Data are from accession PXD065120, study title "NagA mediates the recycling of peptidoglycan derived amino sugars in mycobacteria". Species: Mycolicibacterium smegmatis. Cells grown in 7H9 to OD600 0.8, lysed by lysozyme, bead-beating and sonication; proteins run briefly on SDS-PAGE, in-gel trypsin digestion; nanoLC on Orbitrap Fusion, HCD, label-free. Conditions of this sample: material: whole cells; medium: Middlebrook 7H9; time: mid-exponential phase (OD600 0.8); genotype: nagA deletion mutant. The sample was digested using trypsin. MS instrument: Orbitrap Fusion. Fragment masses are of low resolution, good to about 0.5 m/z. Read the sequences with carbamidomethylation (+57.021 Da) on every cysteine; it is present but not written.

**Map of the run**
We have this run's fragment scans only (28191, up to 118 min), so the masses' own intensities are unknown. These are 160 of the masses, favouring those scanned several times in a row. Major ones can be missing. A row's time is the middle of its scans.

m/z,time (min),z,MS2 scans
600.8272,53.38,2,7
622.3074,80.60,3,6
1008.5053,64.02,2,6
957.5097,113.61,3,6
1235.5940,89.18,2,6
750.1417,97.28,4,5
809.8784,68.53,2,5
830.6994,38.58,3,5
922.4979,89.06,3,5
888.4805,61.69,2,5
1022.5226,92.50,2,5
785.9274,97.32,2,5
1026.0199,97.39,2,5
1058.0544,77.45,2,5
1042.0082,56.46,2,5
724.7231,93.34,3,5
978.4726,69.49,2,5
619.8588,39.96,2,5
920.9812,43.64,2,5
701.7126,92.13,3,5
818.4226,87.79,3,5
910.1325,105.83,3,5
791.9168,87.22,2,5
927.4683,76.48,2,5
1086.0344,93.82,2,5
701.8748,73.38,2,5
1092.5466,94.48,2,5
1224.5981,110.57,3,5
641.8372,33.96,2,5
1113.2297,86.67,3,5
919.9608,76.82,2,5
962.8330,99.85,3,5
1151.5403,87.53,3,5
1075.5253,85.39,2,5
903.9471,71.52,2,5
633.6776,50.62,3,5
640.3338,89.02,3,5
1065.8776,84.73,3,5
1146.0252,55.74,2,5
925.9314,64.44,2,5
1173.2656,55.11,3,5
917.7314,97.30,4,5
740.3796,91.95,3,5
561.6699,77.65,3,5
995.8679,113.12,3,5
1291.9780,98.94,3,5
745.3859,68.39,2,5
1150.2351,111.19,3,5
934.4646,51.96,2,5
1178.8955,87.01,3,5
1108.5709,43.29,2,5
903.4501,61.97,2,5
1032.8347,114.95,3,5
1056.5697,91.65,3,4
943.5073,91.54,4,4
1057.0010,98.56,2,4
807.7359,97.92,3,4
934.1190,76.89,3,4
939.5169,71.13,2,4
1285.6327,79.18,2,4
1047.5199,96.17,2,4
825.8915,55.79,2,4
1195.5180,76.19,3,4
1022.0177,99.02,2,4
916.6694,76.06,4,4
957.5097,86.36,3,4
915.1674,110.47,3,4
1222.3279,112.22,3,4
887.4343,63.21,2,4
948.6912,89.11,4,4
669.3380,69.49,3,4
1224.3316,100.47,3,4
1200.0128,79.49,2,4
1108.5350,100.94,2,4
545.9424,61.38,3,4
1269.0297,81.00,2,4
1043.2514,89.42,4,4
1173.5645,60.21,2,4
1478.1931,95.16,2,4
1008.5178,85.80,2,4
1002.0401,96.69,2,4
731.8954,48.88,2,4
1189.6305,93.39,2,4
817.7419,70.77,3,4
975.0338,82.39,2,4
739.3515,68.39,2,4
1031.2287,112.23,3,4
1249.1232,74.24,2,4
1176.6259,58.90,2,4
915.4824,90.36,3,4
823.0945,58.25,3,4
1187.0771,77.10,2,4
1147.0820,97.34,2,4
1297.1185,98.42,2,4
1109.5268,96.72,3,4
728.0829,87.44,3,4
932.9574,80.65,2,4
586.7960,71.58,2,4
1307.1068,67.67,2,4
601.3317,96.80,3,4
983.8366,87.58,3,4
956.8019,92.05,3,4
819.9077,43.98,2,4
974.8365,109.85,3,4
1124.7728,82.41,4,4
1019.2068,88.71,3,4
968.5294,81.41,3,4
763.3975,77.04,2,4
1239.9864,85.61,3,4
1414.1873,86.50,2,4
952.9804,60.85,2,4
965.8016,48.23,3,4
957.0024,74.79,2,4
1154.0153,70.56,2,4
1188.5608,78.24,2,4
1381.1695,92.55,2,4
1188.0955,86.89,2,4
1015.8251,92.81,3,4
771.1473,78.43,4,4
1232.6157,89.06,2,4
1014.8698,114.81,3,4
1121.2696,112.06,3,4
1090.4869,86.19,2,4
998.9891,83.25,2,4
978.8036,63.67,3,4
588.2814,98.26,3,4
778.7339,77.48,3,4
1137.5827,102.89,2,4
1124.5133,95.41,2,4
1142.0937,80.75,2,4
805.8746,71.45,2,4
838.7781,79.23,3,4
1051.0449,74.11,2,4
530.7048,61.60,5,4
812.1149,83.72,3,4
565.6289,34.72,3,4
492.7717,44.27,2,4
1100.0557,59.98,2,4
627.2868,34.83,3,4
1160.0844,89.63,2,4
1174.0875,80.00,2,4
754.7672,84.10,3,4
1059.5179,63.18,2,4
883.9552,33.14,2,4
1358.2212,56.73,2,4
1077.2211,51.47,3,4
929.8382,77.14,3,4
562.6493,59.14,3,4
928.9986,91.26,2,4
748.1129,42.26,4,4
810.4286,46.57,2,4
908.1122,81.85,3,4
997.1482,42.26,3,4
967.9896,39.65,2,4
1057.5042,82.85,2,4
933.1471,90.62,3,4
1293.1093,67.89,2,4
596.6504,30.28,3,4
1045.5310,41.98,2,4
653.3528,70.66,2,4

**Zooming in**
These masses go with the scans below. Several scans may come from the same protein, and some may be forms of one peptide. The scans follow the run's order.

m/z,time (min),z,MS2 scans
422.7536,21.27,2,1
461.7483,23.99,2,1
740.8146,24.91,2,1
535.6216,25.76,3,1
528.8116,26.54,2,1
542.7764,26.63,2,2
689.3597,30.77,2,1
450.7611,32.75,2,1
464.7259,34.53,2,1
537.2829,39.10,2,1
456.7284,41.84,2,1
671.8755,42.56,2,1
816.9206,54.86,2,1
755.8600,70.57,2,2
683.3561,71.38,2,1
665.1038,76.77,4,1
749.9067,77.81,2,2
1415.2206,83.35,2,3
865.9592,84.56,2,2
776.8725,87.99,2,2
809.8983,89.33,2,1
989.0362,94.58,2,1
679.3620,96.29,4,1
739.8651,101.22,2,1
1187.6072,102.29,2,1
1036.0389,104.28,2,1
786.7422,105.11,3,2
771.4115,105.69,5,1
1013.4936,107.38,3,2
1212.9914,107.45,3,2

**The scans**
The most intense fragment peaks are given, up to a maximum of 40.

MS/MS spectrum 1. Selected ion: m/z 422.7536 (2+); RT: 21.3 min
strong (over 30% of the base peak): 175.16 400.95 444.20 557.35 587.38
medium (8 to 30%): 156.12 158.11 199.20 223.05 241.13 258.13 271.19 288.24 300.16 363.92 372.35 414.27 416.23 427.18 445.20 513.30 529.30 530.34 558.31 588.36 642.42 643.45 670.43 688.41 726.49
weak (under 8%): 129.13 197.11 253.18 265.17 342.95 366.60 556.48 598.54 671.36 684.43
Peak annotations:
* 158.11 = y1-17
* 175.16 = y1
* 241.13 = b2-17
* 258.13 = b2
* 271.19 = y2-17
* 288.24 = y2
* 372.35 = y6^2
* 416.23 = a4
* 427.18 = b4-17
* 444.20 = b4
* 445.20 = b4 isotope
* 513.30 = y4-17
* 529.30 = a5
* 530.34 = y4
* 557.35 = b5
* 558.31 = b5 isotope
* 587.38 = y5
* 588.36 = y5 isotope
* 642.42 = a6
* 670.43 = b6
* 671.36 = b6 isotope
* 726.49 = y6-17
Candidates, best first: {"TRGEILR": "99%"}
Source protein: Succinate semialdehyde dehydrogenase (MSMEI_5386, I7G7Z8)

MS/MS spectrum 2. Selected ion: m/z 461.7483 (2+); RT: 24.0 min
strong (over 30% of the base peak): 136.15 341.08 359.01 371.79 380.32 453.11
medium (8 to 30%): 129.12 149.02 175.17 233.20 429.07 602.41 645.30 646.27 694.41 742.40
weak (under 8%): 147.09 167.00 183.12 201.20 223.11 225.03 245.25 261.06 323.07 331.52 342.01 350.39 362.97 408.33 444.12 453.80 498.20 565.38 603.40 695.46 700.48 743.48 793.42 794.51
Peak annotations:
* 175.17 = y1
* 233.20 = a2
* 261.06 = b2
* 359.01 = y3
* 380.32 = y6^2 or a3
* 408.33 = b3
* 453.11 = p-18^2
* 498.20 = y4-17
* 645.30 = y5-17
* 646.27 = y5-17 isotope
* 742.40 = y6-17
* 743.48 = y6-17 isotope
Candidates, best first: {"YPFRPSR": "99%"}
Source protein: HAD-superfamily protein hydrolase, subfamily protein IIA (MSMEG_2451, A0QV53)

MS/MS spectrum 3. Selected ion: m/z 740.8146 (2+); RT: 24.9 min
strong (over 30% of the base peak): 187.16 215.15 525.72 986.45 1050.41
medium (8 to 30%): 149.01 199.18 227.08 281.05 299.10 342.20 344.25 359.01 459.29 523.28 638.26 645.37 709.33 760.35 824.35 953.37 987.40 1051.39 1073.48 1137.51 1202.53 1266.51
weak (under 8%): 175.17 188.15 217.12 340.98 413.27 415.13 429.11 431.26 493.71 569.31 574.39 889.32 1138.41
Peak annotations:
* 175.17 = y1
* 187.16 = a2
* 215.15 = b2
* 344.25 = b3
* 413.27 = b4-18
* 431.26 = b4
* 523.28 = y4
* 525.72 = y9^2
* 569.31 = y10^2
* 638.26 = y5
* 709.33 = y6
* 824.35 = y7
* 953.37 = y8
* 1050.41 = y9
* 1051.39 = y9 isotope
* 1137.51 = y10
* 1138.41 = y10 isotope
* 1266.51 = y11
Candidates, best first: {"TLESPEDADSM(+15.99)NR": "99%"}
Source protein: Acetyltransferase, GNAT family (MSMEI_2531, I7G8V0)

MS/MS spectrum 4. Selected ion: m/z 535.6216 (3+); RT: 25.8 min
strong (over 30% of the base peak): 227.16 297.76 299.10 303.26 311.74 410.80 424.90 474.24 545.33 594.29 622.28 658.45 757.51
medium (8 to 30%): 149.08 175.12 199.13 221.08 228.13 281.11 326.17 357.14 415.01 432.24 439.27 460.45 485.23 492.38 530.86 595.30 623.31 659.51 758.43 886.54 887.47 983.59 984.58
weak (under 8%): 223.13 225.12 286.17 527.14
Peak annotations:
* 175.12 = y1
* 286.17 = y2-17
* 303.26 = y2
* 311.74 = b5^2
* 357.14 = b3
* 424.90 = b7^2
* 432.24 = y3
* 474.24 = b8^2
* 485.23 = b4
* 492.38 = y8^2
* 530.86 = b9^2
* 545.33 = y4
* 622.28 = b5
* 623.31 = b5 isotope
* 658.45 = y5
* 659.51 = y5 isotope
* 757.51 = y6
* 758.43 = y6 isotope
* 886.54 = y7
* 887.47 = y7 isotope
* 983.59 = y8
* 984.58 = y8 isotope
Candidates, best first: {"AREQHPEVLIEQR": "99%"}
Source protein: Acetyltransferase, GNAT family (MSMEI_2531, I7G8V0)

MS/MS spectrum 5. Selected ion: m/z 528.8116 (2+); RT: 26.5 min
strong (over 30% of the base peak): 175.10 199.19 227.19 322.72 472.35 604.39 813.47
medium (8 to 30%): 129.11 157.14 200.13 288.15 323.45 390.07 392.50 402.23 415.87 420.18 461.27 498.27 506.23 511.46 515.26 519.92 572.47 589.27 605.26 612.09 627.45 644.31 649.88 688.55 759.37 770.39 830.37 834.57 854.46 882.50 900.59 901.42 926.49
Peak annotations:
* 175.10 = y1
* 199.19 = a2
* 227.19 = b2
* 322.72 = y5^2
* 415.87 = y7^2
* 472.35 = y8^2
* 498.27 = y4-17
* 515.26 = y4
* 519.92 = p-18^2
* 644.31 = y5
* 759.37 = y6
* 830.37 = y7
* 854.46 = a8
* 882.50 = b8
* 926.49 = y8-17
Candidates, best first: {"IIADEAIRR": "99%"}
Source protein: Acetyltransferase, GNAT family (MSMEI_2531, I7G8V0)

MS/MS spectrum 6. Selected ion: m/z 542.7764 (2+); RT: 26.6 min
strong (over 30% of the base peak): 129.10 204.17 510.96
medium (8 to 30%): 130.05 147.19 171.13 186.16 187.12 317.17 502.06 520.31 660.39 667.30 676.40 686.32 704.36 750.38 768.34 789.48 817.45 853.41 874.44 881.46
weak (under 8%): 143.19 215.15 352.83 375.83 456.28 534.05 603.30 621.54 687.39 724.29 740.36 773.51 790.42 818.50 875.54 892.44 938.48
Peak annotations:
* 129.10 = a1
* 147.19 = y1
* 186.16 = y2-18
* 204.17 = y2
* 317.17 = y3
* 520.31 = b4
* 534.05 = p-18^2
* 667.30 = b5
* 676.40 = y6-18
* 740.36 = a6
* 750.38 = b6-18
* 768.34 = b6
* 853.41 = a7
* 881.46 = b7
* 938.48 = b8
Candidates, best first: {"RM(+15.99)SEFTLGK": "99%"}
Source protein: Succinate semialdehyde dehydrogenase (MSMEI_5386, I7G7Z8)

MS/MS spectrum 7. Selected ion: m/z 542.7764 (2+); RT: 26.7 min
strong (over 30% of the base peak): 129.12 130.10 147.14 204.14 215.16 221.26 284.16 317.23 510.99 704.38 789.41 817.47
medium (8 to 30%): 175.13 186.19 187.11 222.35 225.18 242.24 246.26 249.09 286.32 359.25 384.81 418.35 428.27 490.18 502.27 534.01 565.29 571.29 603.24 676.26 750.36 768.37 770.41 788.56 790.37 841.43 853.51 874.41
Same precursor as scan 6 and at about the same time. Shared peaks include scan 6's b6, y1, y2 and y3.
Peak annotations:
* 129.12 = a1 or y1-18
* 147.14 = y1
* 186.19 = y2-18
* 204.14 = y2
* 317.23 = y3
* 384.81 = b6^2
* 418.35 = y4
* 502.27 = b4-18
* 534.01 = p-18^2
* 565.29 = y5
* 750.36 = b6-18
* 768.37 = b6
Candidates, best first: {"RM(+15.99)SEFTLGK": "99%"}
Source protein: Succinate semialdehyde dehydrogenase (MSMEI_5386, I7G7Z8)

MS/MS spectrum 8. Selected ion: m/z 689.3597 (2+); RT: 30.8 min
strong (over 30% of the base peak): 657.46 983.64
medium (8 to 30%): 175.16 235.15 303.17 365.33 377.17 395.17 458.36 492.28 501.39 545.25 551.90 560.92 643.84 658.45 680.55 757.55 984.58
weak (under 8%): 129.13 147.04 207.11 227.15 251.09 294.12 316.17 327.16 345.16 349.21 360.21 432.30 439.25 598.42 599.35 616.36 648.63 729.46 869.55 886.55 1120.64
Compared with scan 4, the neutral mass is about 227.14 Da lighter. The peaks in common include that scan's y1, y2, y3, y4, y5, y6, y7 and y8. Moved by the same mass: that scan's b5 to 395.17 (b3 here).
Peak annotations:
* 175.16 = y1
* 303.17 = y2
* 377.17 = b3-18
* 395.17 = b3
* 432.30 = y3
* 492.28 = b4
* 545.25 = y4
* 551.90 = y9-18^2
* 560.92 = y9^2
* 658.45 = y5
* 680.55 = p-18^2
* 757.55 = y6
* 869.55 = y7-17
* 886.55 = y7
* 983.64 = y8
* 984.58 = y8 isotope
* 1120.64 = y9
Candidates, best first: {"EQHPEVLIEQR": "99%"}
Source protein: Acetyltransferase, GNAT family (MSMEI_2531, I7G8V0)

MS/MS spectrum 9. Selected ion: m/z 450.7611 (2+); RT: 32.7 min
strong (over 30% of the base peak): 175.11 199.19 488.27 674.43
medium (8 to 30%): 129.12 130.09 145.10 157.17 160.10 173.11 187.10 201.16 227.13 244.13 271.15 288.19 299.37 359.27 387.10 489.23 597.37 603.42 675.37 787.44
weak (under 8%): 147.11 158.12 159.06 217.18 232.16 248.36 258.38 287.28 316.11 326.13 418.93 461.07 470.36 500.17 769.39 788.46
Against scan 5, the neutral mass is about 156.10 Da lighter. Recurring here: scan 5's b2 and y1. Moved by the same mass: scan 5's y4 to 359.27 (y3 here), y5 to 488.27 (y4 here), y6 to 603.42 (y5 here), y7 to 674.43 (y6 here).
Peak annotations:
* 157.17 = y1-18
* 175.11 = y1
* 199.19 = a2
* 227.13 = b2
* 271.15 = y2-17
* 288.19 = y2
* 359.27 = y3
* 470.36 = y4-18
* 488.27 = y4
* 489.23 = y4 isotope
* 603.42 = y5
* 674.43 = y6
* 675.37 = y6 isotope
* 769.39 = y7-18
* 787.44 = y7
* 788.46 = y7 isotope
Candidates, best first: {"IIADEAIR": "98%"}
Source protein: Acetyltransferase, GNAT family (MSMEI_2531, I7G8V0)

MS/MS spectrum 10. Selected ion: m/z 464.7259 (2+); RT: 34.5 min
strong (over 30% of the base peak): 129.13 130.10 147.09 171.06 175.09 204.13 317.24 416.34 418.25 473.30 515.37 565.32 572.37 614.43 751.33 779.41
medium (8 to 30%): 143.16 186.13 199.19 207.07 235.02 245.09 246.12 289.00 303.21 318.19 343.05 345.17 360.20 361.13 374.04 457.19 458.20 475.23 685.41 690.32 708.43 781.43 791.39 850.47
Against scan 6, this peptide measures about 156.10 Da lighter. The peaks in common include that scan's y1, y2 and y3.
Peak annotations:
* 129.13 = y1-18
* 147.09 = y1
* 186.13 = y2-18
* 204.13 = y2
* 207.07 = a2
* 235.02 = b2
* 317.24 = y3
* 418.25 = y4
* 565.32 = y5
* 781.43 = y7
Candidates, best first: {"M(+15.99)SEFTLGK": "99%"}
Source protein: Succinate semialdehyde dehydrogenase (MSMEI_5386, I7G7Z8)

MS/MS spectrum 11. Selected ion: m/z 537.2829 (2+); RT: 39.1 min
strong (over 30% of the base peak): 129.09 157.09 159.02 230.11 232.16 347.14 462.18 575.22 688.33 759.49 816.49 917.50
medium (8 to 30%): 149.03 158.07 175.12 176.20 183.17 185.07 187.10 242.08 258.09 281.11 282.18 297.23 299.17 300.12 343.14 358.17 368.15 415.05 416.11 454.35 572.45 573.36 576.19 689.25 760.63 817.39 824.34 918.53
Peak annotations:
* 129.09 = a2
* 157.09 = b2
* 175.12 = y1
* 230.11 = a3
* 232.16 = y2
* 258.09 = b3
* 297.23 = b4-18
* 347.14 = y3
* 358.17 = a5
* 368.15 = b5-18
* 462.18 = y4
* 575.22 = y5
* 576.19 = y5 isotope
* 688.33 = y6
* 689.25 = y6 isotope
* 759.49 = y7
* 760.63 = y7 isotope
* 816.49 = y8
* 817.39 = y8 isotope
* 824.34 = b9-18
* 917.50 = y9
* 918.53 = y9 isotope
Candidates, best first: {"GVTGALIDDGR": "99%"}
Source protein: Succinate semialdehyde dehydrogenase (MSMEI_5386, I7G7Z8)

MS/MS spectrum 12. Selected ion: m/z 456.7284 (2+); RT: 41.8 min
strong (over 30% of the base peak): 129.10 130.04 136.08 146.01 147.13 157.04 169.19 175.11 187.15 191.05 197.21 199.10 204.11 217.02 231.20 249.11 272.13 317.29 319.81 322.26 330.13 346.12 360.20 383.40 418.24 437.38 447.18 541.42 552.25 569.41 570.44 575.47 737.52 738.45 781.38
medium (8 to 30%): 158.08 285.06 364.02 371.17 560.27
Relative to scan 10, this peptide measures about 16.00 Da lighter. Recurring here: scan 10's y1, y2, y3, y4 and y7.
Peak annotations:
* 129.10 = y1-18
* 147.13 = y1
* 191.05 = a2
* 204.11 = y2
* 317.29 = y3
* 330.13 = b3-18
* 418.24 = y4
* 781.38 = y7
Candidates, best first: {"MSEFTLGK": "99%"}
Source protein: Succinate semialdehyde dehydrogenase (MSMEI_5386, I7G7Z8)

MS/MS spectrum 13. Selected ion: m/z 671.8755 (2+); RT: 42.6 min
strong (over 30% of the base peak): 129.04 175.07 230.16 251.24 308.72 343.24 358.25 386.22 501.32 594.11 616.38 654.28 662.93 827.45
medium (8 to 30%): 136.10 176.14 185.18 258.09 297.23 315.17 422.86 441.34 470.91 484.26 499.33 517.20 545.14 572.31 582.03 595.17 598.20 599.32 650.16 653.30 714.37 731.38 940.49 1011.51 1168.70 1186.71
Against scan 11, this peptide measures about 269.19 Da heavier. Shared peaks include scan 11's b3 and y1. Shifted by that mass: scan 11's y2 to 501.32 (y4 here), y3 to 616.38 (y5 here), y4 to 731.38 (y6 here), y9 to 1186.71 (y11 here).
Peak annotations:
* 129.04 = a2
* 175.07 = y1
* 230.16 = a3
* 258.09 = b3
* 297.23 = b4-18
* 315.17 = b4
* 358.25 = a5
* 386.22 = b5
* 422.86 = y7^2
* 484.26 = y4-17
* 499.33 = b6
* 501.32 = y4
* 594.11 = y11^2
* 616.38 = y5
* 662.93 = p-18^2
* 714.37 = y6-17
* 731.38 = y6
* 827.45 = y7-17
* 940.49 = y8-17
* 1011.51 = y9-17
* 1168.70 = b12
* 1186.71 = y11
Candidates, best first: {"GVTGALIDDGRLR": "99%"}
Source protein: Succinate semialdehyde dehydrogenase (MSMEI_5386, I7G7Z8)

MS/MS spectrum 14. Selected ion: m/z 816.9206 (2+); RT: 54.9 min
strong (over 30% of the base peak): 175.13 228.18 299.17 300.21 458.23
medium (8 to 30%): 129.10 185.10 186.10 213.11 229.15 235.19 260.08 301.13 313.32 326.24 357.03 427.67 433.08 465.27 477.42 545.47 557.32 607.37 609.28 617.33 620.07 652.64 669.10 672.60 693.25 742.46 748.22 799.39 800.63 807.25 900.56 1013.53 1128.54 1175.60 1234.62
Peak annotations:
* 175.13 = y1
* 458.23 = y4
* 669.10 = y12^2
* 799.39 = y7
* 900.56 = y8
* 1013.53 = y9
* 1128.54 = y10
* 1175.60 = b12
Candidates, best first: {"AAGPHADITLLDPADR": "99%"}
Source protein: Coproporphyrinogen III oxidase (hemY, I7FCD0)

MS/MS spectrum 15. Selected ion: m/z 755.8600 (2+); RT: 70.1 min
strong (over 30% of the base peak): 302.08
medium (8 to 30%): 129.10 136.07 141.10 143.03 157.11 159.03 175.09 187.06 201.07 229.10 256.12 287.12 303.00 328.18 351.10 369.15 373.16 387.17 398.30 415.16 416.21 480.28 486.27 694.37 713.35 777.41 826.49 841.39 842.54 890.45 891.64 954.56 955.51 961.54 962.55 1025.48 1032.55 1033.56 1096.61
Peak annotations:
* 129.10 = y1-18
* 159.03 = a2
* 187.06 = b2
* 302.08 = b3
* 351.10 = y3
* 387.17 = a4
* 415.16 = b4
* 480.28 = y4
* 486.27 = b5
* 694.37 = y6
* 841.39 = y7
* 842.54 = y7 isotope
* 890.45 = a9
* 954.56 = y8
* 955.51 = y8 isotope
* 1025.48 = y9
* 1096.61 = y10
Candidates, best first: {"ADDIAALM(+15.99)TLEM(+15.99)GK": "99%"}
Source protein: Succinate semialdehyde dehydrogenase (MSMEI_5386, I7G7Z8)

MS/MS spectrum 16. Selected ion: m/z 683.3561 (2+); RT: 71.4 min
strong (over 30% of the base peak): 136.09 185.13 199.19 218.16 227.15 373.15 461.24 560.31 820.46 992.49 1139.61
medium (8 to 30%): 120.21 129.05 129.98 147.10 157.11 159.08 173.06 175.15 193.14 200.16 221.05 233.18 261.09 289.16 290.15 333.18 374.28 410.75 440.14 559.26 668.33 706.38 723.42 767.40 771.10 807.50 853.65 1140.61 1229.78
Peak annotations:
* 120.21 = immonium F
* 129.05 = y1-18
* 147.10 = y1
* 199.19 = a2
* 227.15 = b2
* 373.15 = y3
* 374.28 = b3
* 559.26 = y5 or b5
* 706.38 = y6
* 807.50 = b7 or y7
* 992.49 = y9
* 1139.61 = y10
* 1140.61 = y10 isotope
Candidates, best first: {"LIFGQTFADPEK": "99%"}
Source protein: Acetyltransferase, GNAT family (MSMEI_2531, I7G8V0)

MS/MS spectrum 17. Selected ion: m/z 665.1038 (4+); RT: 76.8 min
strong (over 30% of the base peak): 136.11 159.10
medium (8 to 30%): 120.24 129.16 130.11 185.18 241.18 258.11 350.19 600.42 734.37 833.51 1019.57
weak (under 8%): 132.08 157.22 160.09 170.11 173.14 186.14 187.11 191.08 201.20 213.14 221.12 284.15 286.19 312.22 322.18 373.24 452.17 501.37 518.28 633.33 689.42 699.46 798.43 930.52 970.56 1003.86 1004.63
Peak annotations:
* 120.24 = immonium F
* 185.18 = b2
* 187.11 = y3^2
* 258.11 = a3 or y2-18
* 286.19 = b3
* 350.19 = y6^2
* 373.24 = y3
* 501.37 = y4
* 600.42 = y5
* 699.46 = y6
* 798.43 = y7
* 930.52 = b17^2
* 970.56 = y9
Candidates, best first: {"LATFDEADHKFLAEVGDVVVKPTR": "90%"}
Source protein: Acetyltransferase, GNAT family (MSMEI_2531, I7G8V0)

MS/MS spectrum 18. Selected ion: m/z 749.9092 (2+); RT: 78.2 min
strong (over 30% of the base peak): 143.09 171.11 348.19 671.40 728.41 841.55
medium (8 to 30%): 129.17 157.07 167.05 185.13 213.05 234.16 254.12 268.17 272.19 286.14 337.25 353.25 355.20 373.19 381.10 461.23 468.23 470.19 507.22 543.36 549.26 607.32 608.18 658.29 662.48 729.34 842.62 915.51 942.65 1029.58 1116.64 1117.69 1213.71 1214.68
Peak annotations:
* 129.17 = y1-18
* 143.09 = a2
* 171.11 = b2
* 234.16 = y2
* 268.17 = b3-18
* 286.14 = b3
* 348.19 = y3
* 355.20 = a4
* 461.23 = y4
* 470.19 = b5
* 607.32 = y12^2
* 658.29 = b7
* 671.40 = y6
* 728.41 = y7
* 729.34 = y7 isotope
* 841.55 = y8
* 842.62 = y8 isotope
* 942.65 = y9
* 1029.58 = y10
* 1116.64 = y11
* 1117.69 = y11 isotope
* 1213.71 = y12
* 1214.68 = y12 isotope
Candidates, best first: {"GLDPSSTLGPLINSK": "99%"}
Source protein: Succinate semialdehyde dehydrogenase (MSMEI_5386, I7G7Z8)

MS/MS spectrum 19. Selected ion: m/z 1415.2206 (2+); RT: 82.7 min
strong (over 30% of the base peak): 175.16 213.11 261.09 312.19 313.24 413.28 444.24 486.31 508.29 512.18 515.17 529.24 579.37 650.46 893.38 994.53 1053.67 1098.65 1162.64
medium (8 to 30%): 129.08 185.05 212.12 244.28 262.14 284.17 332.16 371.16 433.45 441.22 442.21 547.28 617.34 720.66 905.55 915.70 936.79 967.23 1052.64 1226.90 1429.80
Peak annotations:
* 129.08 = y1-18
* 261.09 = b2
* 332.16 = b3
* 508.29 = y4
* 529.24 = b5-18
* 547.28 = b5
* 579.37 = y5
* 650.46 = y6
* 893.38 = y9
* 994.53 = y10
* 1162.64 = y12
* 1429.80 = y15
Candidates, best first: {"FIATNPDVTGPSAEGPLPATGSVAAM(+15.99)ITK": "90%"}
Source protein: HAD-superfamily protein hydrolase, subfamily protein IIA (MSMEG_2451, A0QV53)

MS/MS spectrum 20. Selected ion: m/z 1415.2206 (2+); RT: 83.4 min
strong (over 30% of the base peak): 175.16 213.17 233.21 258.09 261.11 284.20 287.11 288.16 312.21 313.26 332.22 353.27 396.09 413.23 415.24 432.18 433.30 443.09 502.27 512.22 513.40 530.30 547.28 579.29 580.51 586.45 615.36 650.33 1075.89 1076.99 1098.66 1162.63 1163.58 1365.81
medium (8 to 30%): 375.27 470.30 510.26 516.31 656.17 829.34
The same precursor as scan 19. The peaks in common include scan 19's b2, b3, b5, y5, y6 and y12.
Peak annotations:
* 233.21 = a2
* 261.11 = b2
* 332.22 = b3
* 415.24 = b4-18
* 433.30 = b4
* 530.30 = b5-17
* 547.28 = b5
* 579.29 = y5
* 650.33 = y6
* 1162.63 = y12
* 1163.58 = y12 isotope
Candidates, best first: {"FIATNPDVTGPSAEGPLPATGSVAAM(+15.99)ITK": "90%"}
Source protein: HAD-superfamily protein hydrolase, subfamily protein IIA (MSMEG_2451, A0QV53)

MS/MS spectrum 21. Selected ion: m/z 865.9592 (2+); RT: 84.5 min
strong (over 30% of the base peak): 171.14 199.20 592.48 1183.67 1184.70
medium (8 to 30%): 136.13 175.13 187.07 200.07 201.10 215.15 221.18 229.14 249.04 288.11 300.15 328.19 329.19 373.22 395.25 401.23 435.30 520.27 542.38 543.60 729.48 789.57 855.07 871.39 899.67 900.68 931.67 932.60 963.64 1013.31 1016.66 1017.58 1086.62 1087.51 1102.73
Peak annotations:
* 175.13 = y1
* 221.18 = a2
* 249.04 = b2
* 288.11 = b3-18
* 435.30 = b4
* 520.27 = a5
* 592.48 = y11^2
* 789.57 = y7
* 1086.62 = y10
* 1087.51 = y10 isotope
* 1183.67 = y11
* 1184.70 = y11 isotope
Candidates, best first: {"FTGELPPAEPIGFTVR": "90%"}
Source protein: Acetyltransferase, GNAT family (MSMEI_2531, I7G8V0)

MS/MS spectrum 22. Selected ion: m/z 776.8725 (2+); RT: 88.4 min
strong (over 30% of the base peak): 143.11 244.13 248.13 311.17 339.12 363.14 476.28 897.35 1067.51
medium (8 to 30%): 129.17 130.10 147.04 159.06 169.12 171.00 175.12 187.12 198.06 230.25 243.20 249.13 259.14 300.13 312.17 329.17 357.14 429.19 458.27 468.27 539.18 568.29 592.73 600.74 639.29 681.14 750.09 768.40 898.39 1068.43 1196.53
Peak annotations:
* 129.17 = y1-18
* 130.10 = y1-17
* 147.04 = y1
* 159.06 = a2
* 169.12 = b2-18
* 187.12 = b2
* 244.13 = b3
* 248.13 = y2
* 329.17 = a4
* 339.12 = b4-18
* 357.14 = b4
* 363.14 = y3
* 458.27 = y4-18 or a5
* 468.27 = b5-18
* 476.28 = y4
* 639.29 = y5
* 897.35 = y7
* 898.39 = y7 isotope
* 1067.51 = y9
* 1068.43 = y9 isotope
* 1196.53 = y10
Candidates, best first: {"EGGIEGIEEYLDTK": "99%"}
Source protein: Succinate semialdehyde dehydrogenase (MSMEI_5386, I7G7Z8)

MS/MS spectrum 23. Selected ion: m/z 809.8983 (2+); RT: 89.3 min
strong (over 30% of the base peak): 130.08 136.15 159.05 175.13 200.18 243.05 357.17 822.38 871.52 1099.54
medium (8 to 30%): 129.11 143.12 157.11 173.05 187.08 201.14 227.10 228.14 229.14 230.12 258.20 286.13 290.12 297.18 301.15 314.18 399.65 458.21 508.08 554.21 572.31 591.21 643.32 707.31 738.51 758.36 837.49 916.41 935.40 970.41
Peak annotations:
* 143.12 = a2
* 157.11 = y1-18
* 159.05 = immonium W
* 175.13 = y1
* 357.17 = b3
* 508.08 = y4
* 707.31 = y7
* 822.38 = y8
* 935.40 = y9
Candidates, best first: {"GIWVEVLDAGAGEM(+15.99)R": "90%"}
Source protein: Acetyltransferase, GNAT family (MSMEI_2531, I7G8V0)

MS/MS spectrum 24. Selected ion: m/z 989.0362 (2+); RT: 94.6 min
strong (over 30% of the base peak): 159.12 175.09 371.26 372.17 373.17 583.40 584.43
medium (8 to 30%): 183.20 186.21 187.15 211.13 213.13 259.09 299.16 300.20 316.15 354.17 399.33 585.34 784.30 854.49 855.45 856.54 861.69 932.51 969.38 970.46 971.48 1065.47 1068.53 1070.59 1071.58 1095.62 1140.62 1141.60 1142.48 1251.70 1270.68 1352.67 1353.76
Peak annotations:
* 159.12 = a2
* 175.09 = y1
* 187.15 = b2
* 371.26 = a4
* 399.33 = b4
* 854.49 = a9
* 861.69 = y9
* 932.51 = y10
* 1095.62 = y11
* 1251.70 = y13
* 1352.67 = y14
* 1353.76 = y14 isotope
Candidates, best first: {"SVDPLLTGVYAGSSATIGLR": "90%"}
Source protein: Coproporphyrinogen III oxidase (hemY, I7FCD0)

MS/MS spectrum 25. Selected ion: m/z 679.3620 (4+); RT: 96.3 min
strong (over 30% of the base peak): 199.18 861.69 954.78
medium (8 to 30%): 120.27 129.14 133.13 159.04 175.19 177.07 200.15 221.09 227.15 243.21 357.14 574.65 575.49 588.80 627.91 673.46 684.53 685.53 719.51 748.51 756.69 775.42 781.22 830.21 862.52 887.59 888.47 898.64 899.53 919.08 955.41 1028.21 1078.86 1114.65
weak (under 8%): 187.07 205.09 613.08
Peak annotations:
* 120.27 = immonium F
* 175.19 = y1
* 199.18 = a2
* 227.15 = b2
* 243.21 = y4^2
* 574.65 = y15^3
* 613.08 = y16^3
* 627.91 = y11^2
* 684.53 = y12^2
* 719.51 = y19^3
* 748.51 = y13^2
* 781.22 = y21^3
* 830.21 = y22^3
* 861.69 = y15^2
* 919.08 = y16^2
* 954.78 = y17^2
* 1028.21 = y18^2
* 1078.86 = y19^2
Candidates, best first: {"LIFGQTFADPEKLAEALQQERPGR": "99%"}
Source protein: Acetyltransferase, GNAT family (MSMEI_2531, I7G8V0)

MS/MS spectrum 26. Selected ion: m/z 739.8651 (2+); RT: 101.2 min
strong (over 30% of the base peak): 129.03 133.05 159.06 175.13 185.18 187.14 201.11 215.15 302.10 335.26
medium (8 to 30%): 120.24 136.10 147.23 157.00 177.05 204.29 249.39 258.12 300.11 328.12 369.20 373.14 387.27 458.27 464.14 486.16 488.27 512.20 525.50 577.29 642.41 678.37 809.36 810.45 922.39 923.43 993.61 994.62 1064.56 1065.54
Against scan 15, the neutral mass is about 31.99 Da lighter. Recurring here: that scan's b2, b3 and b5. Shifted by that mass: that scan's y7 to 809.36, y8 to 922.39, y9 to 993.61, y10 to 1064.56.
Peak annotations:
* 147.23 = y1
* 159.06 = a2
* 187.14 = b2
* 204.29 = y2
* 302.10 = b3
* 335.26 = y3
* 387.27 = a4
* 458.27 = a5
* 464.14 = y4
* 486.16 = b5
* 488.27 = y9-18^2
* 577.29 = y5
* 642.41 = a7
* 678.37 = y6
* 809.36 = y7
* 922.39 = y8
* 993.61 = y9
* 994.62 = y9 isotope
* 1064.56 = y10
Candidates, best first: {"ADDIAALMTLEMGK": "99%"}
Source protein: Succinate semialdehyde dehydrogenase (MSMEI_5386, I7G7Z8)

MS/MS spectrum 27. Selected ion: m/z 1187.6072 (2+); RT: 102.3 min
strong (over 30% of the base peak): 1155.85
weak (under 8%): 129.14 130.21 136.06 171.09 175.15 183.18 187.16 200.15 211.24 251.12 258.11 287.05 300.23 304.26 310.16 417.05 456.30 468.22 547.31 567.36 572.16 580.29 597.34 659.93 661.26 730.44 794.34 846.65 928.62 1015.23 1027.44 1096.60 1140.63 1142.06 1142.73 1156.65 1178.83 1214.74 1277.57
Peak annotations:
* 175.15 = y1
* 547.31 = y5
* 661.26 = b5
* 1142.73 = b10-18
* 1178.83 = p-18^2
* 1214.74 = y11
Candidates, best first: {"M(+15.99)RIEDLISSVPTGLWIGGEER": "90%"}
Source protein: Succinate semialdehyde dehydrogenase (MSMEI_5386, I7G7Z8)

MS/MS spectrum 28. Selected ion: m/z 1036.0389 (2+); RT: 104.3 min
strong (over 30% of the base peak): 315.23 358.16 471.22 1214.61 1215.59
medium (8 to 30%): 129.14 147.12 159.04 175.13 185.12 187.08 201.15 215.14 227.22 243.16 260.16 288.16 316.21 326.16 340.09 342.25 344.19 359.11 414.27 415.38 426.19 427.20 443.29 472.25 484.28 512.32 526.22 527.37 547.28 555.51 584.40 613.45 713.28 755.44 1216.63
Compared with scan 27, the neutral mass is about 303.14 Da lighter. Shared peaks include scan 27's y1, y5 and y11. Shifted by that mass: that scan's b5 to 358.16 (b3 here).
Peak annotations:
* 159.04 = immonium W
* 175.13 = y1
* 215.14 = a2
* 243.16 = b2
* 340.09 = b3-18
* 358.16 = b3
* 359.11 = b3 isotope
* 443.29 = a4
* 471.22 = b4
* 547.28 = y5
* 584.40 = b5
* 1214.61 = y11
* 1215.59 = y11 isotope
Candidates, best first: {"IEDLISSVPTGLWIGGEER": "90%"}
Source protein: Succinate semialdehyde dehydrogenase (MSMEI_5386, I7G7Z8)

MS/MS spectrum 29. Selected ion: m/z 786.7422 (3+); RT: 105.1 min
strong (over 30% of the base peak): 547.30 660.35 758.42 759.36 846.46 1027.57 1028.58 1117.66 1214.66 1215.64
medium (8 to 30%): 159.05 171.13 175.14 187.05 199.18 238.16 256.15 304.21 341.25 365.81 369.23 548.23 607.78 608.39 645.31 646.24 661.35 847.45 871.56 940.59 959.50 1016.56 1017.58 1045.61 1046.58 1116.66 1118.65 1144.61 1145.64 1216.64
Against scan 27, the neutral mass is about 16.00 Da lighter. Shared peaks include scan 27's y1, y5 and y11. Shifted by that mass: that scan's b5 to 645.31.
Peak annotations:
* 159.05 = immonium W
* 175.14 = y1
* 304.21 = y2
* 547.30 = y5
* 548.23 = y5 isotope
* 607.78 = y11^2
* 645.31 = b5
* 646.24 = b5 isotope
* 660.35 = y6
* 661.35 = y6 isotope
* 758.42 = b6
* 759.36 = b6 isotope
* 846.46 = y7
* 847.45 = y7 isotope
* 871.56 = b7
* 940.59 = b8-18
* 959.50 = y8
* 1016.56 = y9
* 1017.58 = y9 isotope
* 1045.61 = b9
* 1046.58 = b9 isotope
* 1117.66 = y10
* 1118.65 = y10 isotope
* 1144.61 = b10
* 1145.64 = b10 isotope
* 1214.66 = y11
* 1215.64 = y11 isotope
Candidates, best first: {"MRIEDLISSVPTGLWIGGEER": "99%"}
Source protein: Succinate semialdehyde dehydrogenase (MSMEI_5386, I7G7Z8)

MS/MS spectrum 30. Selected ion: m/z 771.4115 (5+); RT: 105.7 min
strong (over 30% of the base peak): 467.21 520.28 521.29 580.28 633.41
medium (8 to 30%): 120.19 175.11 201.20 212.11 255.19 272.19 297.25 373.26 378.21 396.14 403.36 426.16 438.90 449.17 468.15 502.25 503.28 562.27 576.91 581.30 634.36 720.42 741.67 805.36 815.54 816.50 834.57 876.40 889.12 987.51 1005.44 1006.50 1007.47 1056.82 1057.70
Peak annotations:
* 120.19 = immonium F
* 175.11 = y1
* 255.19 = y2-17
* 272.19 = y2
* 373.26 = y3
* 378.21 = b3-18
* 396.14 = b3
* 403.36 = b8^2
* 438.90 = b9^2
* 449.17 = b4-18
* 467.21 = b4
* 468.15 = b4 isotope
* 502.25 = y4-18
* 520.28 = y4
* 521.29 = y4 isotope
* 562.27 = b5-18
* 576.91 = b11^2
* 580.28 = b5
* 581.30 = b5 isotope
* 633.41 = y5
* 720.42 = y6
* 805.36 = b8
* 834.57 = y7
* 876.40 = b9
* 1005.44 = b10
* 1006.50 = b10 isotope
Candidates, best first: {"EEHALPGAAEFLQTLVDKERPFLVLTNNSIFTPR": "90%"}
Source protein: HAD-superfamily protein hydrolase, subfamily protein IIA (MSMEG_2451, A0QV53)

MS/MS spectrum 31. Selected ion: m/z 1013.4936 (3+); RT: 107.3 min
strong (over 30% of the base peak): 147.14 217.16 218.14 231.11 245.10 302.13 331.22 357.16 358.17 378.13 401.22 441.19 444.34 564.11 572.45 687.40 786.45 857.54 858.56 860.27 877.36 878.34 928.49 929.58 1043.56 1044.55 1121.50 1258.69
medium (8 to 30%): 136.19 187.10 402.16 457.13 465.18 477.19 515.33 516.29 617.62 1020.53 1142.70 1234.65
Peak annotations:
* 147.14 = y1
* 218.14 = y2
* 331.22 = y3
* 444.34 = y4
* 465.18 = b4
* 515.33 = y5
* 572.45 = y6
* 687.40 = y7
* 786.45 = y8
* 857.54 = y9
* 877.36 = b9
* 878.34 = b9 isotope
* 928.49 = y10
* 929.58 = y10 isotope
* 1043.56 = y11
* 1044.55 = y11 isotope
* 1121.50 = b11
* 1142.70 = y12
* 1234.65 = b12
Candidates, best first: {"TSM(+15.99)ELGGNAPFIVFDDADVDAAVDGAILAK": "99%"}
Source protein: Succinate semialdehyde dehydrogenase (MSMEI_5386, I7G7Z8)

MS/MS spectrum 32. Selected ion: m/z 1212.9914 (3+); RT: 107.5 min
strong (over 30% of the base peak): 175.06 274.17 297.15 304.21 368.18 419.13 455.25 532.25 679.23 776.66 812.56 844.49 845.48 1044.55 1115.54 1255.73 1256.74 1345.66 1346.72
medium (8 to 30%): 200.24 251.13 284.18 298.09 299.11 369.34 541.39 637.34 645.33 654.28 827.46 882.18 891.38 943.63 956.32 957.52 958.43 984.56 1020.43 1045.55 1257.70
Peak annotations:
* 175.06 = y1
* 251.13 = b2
* 304.21 = y2
* 419.13 = y3
* 532.25 = y4
* 645.33 = y5
* 776.66 = b15^2
* 827.46 = b8-17 or y7-17
* 844.49 = y7 or b8
* 943.63 = y8
* 1044.55 = y9
* 1045.55 = y9 isotope
* 1115.54 = y10
* 1255.73 = b12
* 1345.66 = y12
Candidates, best first: {"LHPLPQGTLQGIPAQASSLLGLVDDATVAQIIDER": "90%"}
Source protein: Coproporphyrinogen III oxidase (hemY, I7FCD0)

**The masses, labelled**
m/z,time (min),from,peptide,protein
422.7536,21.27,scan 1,TRGEILR,Succinate semialdehyde dehydrogenase (I7G7Z8)
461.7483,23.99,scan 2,YPFRPSR,"HAD-superfamily protein hydrolase, subfamily protein IIA (A0QV53)"
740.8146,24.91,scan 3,TLESPEDADSM(+15.99)NR,"Acetyltransferase, GNAT family (I7G8V0)"
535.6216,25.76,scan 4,AREQHPEVLIEQR,"Acetyltransferase, GNAT family (I7G8V0)"
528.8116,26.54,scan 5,IIADEAIRR,"Acetyltransferase, GNAT family (I7G8V0)"
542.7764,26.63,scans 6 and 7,RM(+15.99)SEFTLGK,Succinate semialdehyde dehydrogenase (I7G7Z8)
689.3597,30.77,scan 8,EQHPEVLIEQR,"Acetyltransferase, GNAT family (I7G8V0)"
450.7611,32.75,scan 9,IIADEAIR,"Acetyltransferase, GNAT family (I7G8V0)"
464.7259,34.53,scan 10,M(+15.99)SEFTLGK,Succinate semialdehyde dehydrogenase (I7G7Z8)
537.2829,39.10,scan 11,GVTGALIDDGR,Succinate semialdehyde dehydrogenase (I7G7Z8)
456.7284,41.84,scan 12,MSEFTLGK,Succinate semialdehyde dehydrogenase (I7G7Z8)
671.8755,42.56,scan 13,GVTGALIDDGRLR,Succinate semialdehyde dehydrogenase (I7G7Z8)
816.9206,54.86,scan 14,AAGPHADITLLDPADR,hemY
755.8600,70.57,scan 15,ADDIAALM(+15.99)TLEM(+15.99)GK,Succinate semialdehyde dehydrogenase (I7G7Z8)
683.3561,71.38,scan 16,LIFGQTFADPEK,"Acetyltransferase, GNAT family (I7G8V0)"
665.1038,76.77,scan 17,LATFDEADHKFLAEVGDVVVKPTR,"Acetyltransferase, GNAT family (I7G8V0)"
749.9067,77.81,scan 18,GLDPSSTLGPLINSK,Succinate semialdehyde dehydrogenase (I7G7Z8)
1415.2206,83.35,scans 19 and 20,FIATNPDVTGPSAEGPLPATGSVAAM(+15.99)ITK,"HAD-superfamily protein hydrolase, subfamily protein IIA (A0QV53)"
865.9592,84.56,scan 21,FTGELPPAEPIGFTVR,"Acetyltransferase, GNAT family (I7G8V0)"
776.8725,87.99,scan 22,EGGIEGIEEYLDTK,Succinate semialdehyde dehydrogenase (I7G7Z8)
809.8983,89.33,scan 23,GIWVEVLDAGAGEM(+15.99)R,"Acetyltransferase, GNAT family (I7G8V0)"
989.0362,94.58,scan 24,SVDPLLTGVYAGSSATIGLR,hemY
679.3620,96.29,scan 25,LIFGQTFADPEKLAEALQQERPGR,"Acetyltransferase, GNAT family (I7G8V0)"
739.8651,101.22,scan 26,ADDIAALMTLEMGK,Succinate semialdehyde dehydrogenase (I7G7Z8)
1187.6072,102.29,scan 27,M(+15.99)RIEDLISSVPTGLWIGGEER,Succinate semialdehyde dehydrogenase (I7G7Z8)
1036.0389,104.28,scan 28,IEDLISSVPTGLWIGGEER,Succinate semialdehyde dehydrogenase (I7G7Z8)
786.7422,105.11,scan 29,MRIEDLISSVPTGLWIGGEER,Succinate semialdehyde dehydrogenase (I7G7Z8)
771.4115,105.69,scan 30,EEHALPGAAEFLQTLVDKERPFLVLTNNSIFTPR,"HAD-superfamily protein hydrolase, subfamily protein IIA (A0QV53)"
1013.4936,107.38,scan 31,TSM(+15.99)ELGGNAPFIVFDDADVDAAVDGAILAK,Succinate semialdehyde dehydrogenase (I7G7Z8)
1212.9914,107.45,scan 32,LHPLPQGTLQGIPAQASSLLGLVDDATVAQIIDER,hemY

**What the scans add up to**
- Scans 1, 6, 7, 10, 11, 12, 13, 15, 18, 22, 26, 27, 28, 29 and 31: 11 peptides of Succinate semialdehyde dehydrogenase (MSMEI_5386, I7G7Z8). These scans cover residues 1-21, 70-76, 86-99, 215-227, 252-281, 312-335 and 463-476 of its 482 residues.
- Scans 2, 19, 20 and 30: 3 peptides of HAD-superfamily protein hydrolase, subfamily protein IIA (MSMEG_2451, A0QV53). These scans cover residues 20-53, 144-172 and 240-246 of its 258 residues.
- Scans 3, 4, 5, 8, 9, 16, 17, 21, 23 and 25: 10 peptides of Acetyltransferase, GNAT family (MSMEI_2531, I7G8V0). These scans cover residues 73-96, 129-157, 306-329, 377-400 and 424-436 of its 621 residues.
- Scans 14, 24 and 32: 3 peptides of Coproporphyrinogen III oxidase (hemY, I7FCD0). These scans cover residues 24-39, 97-131 and 161-180 of its 453 residues.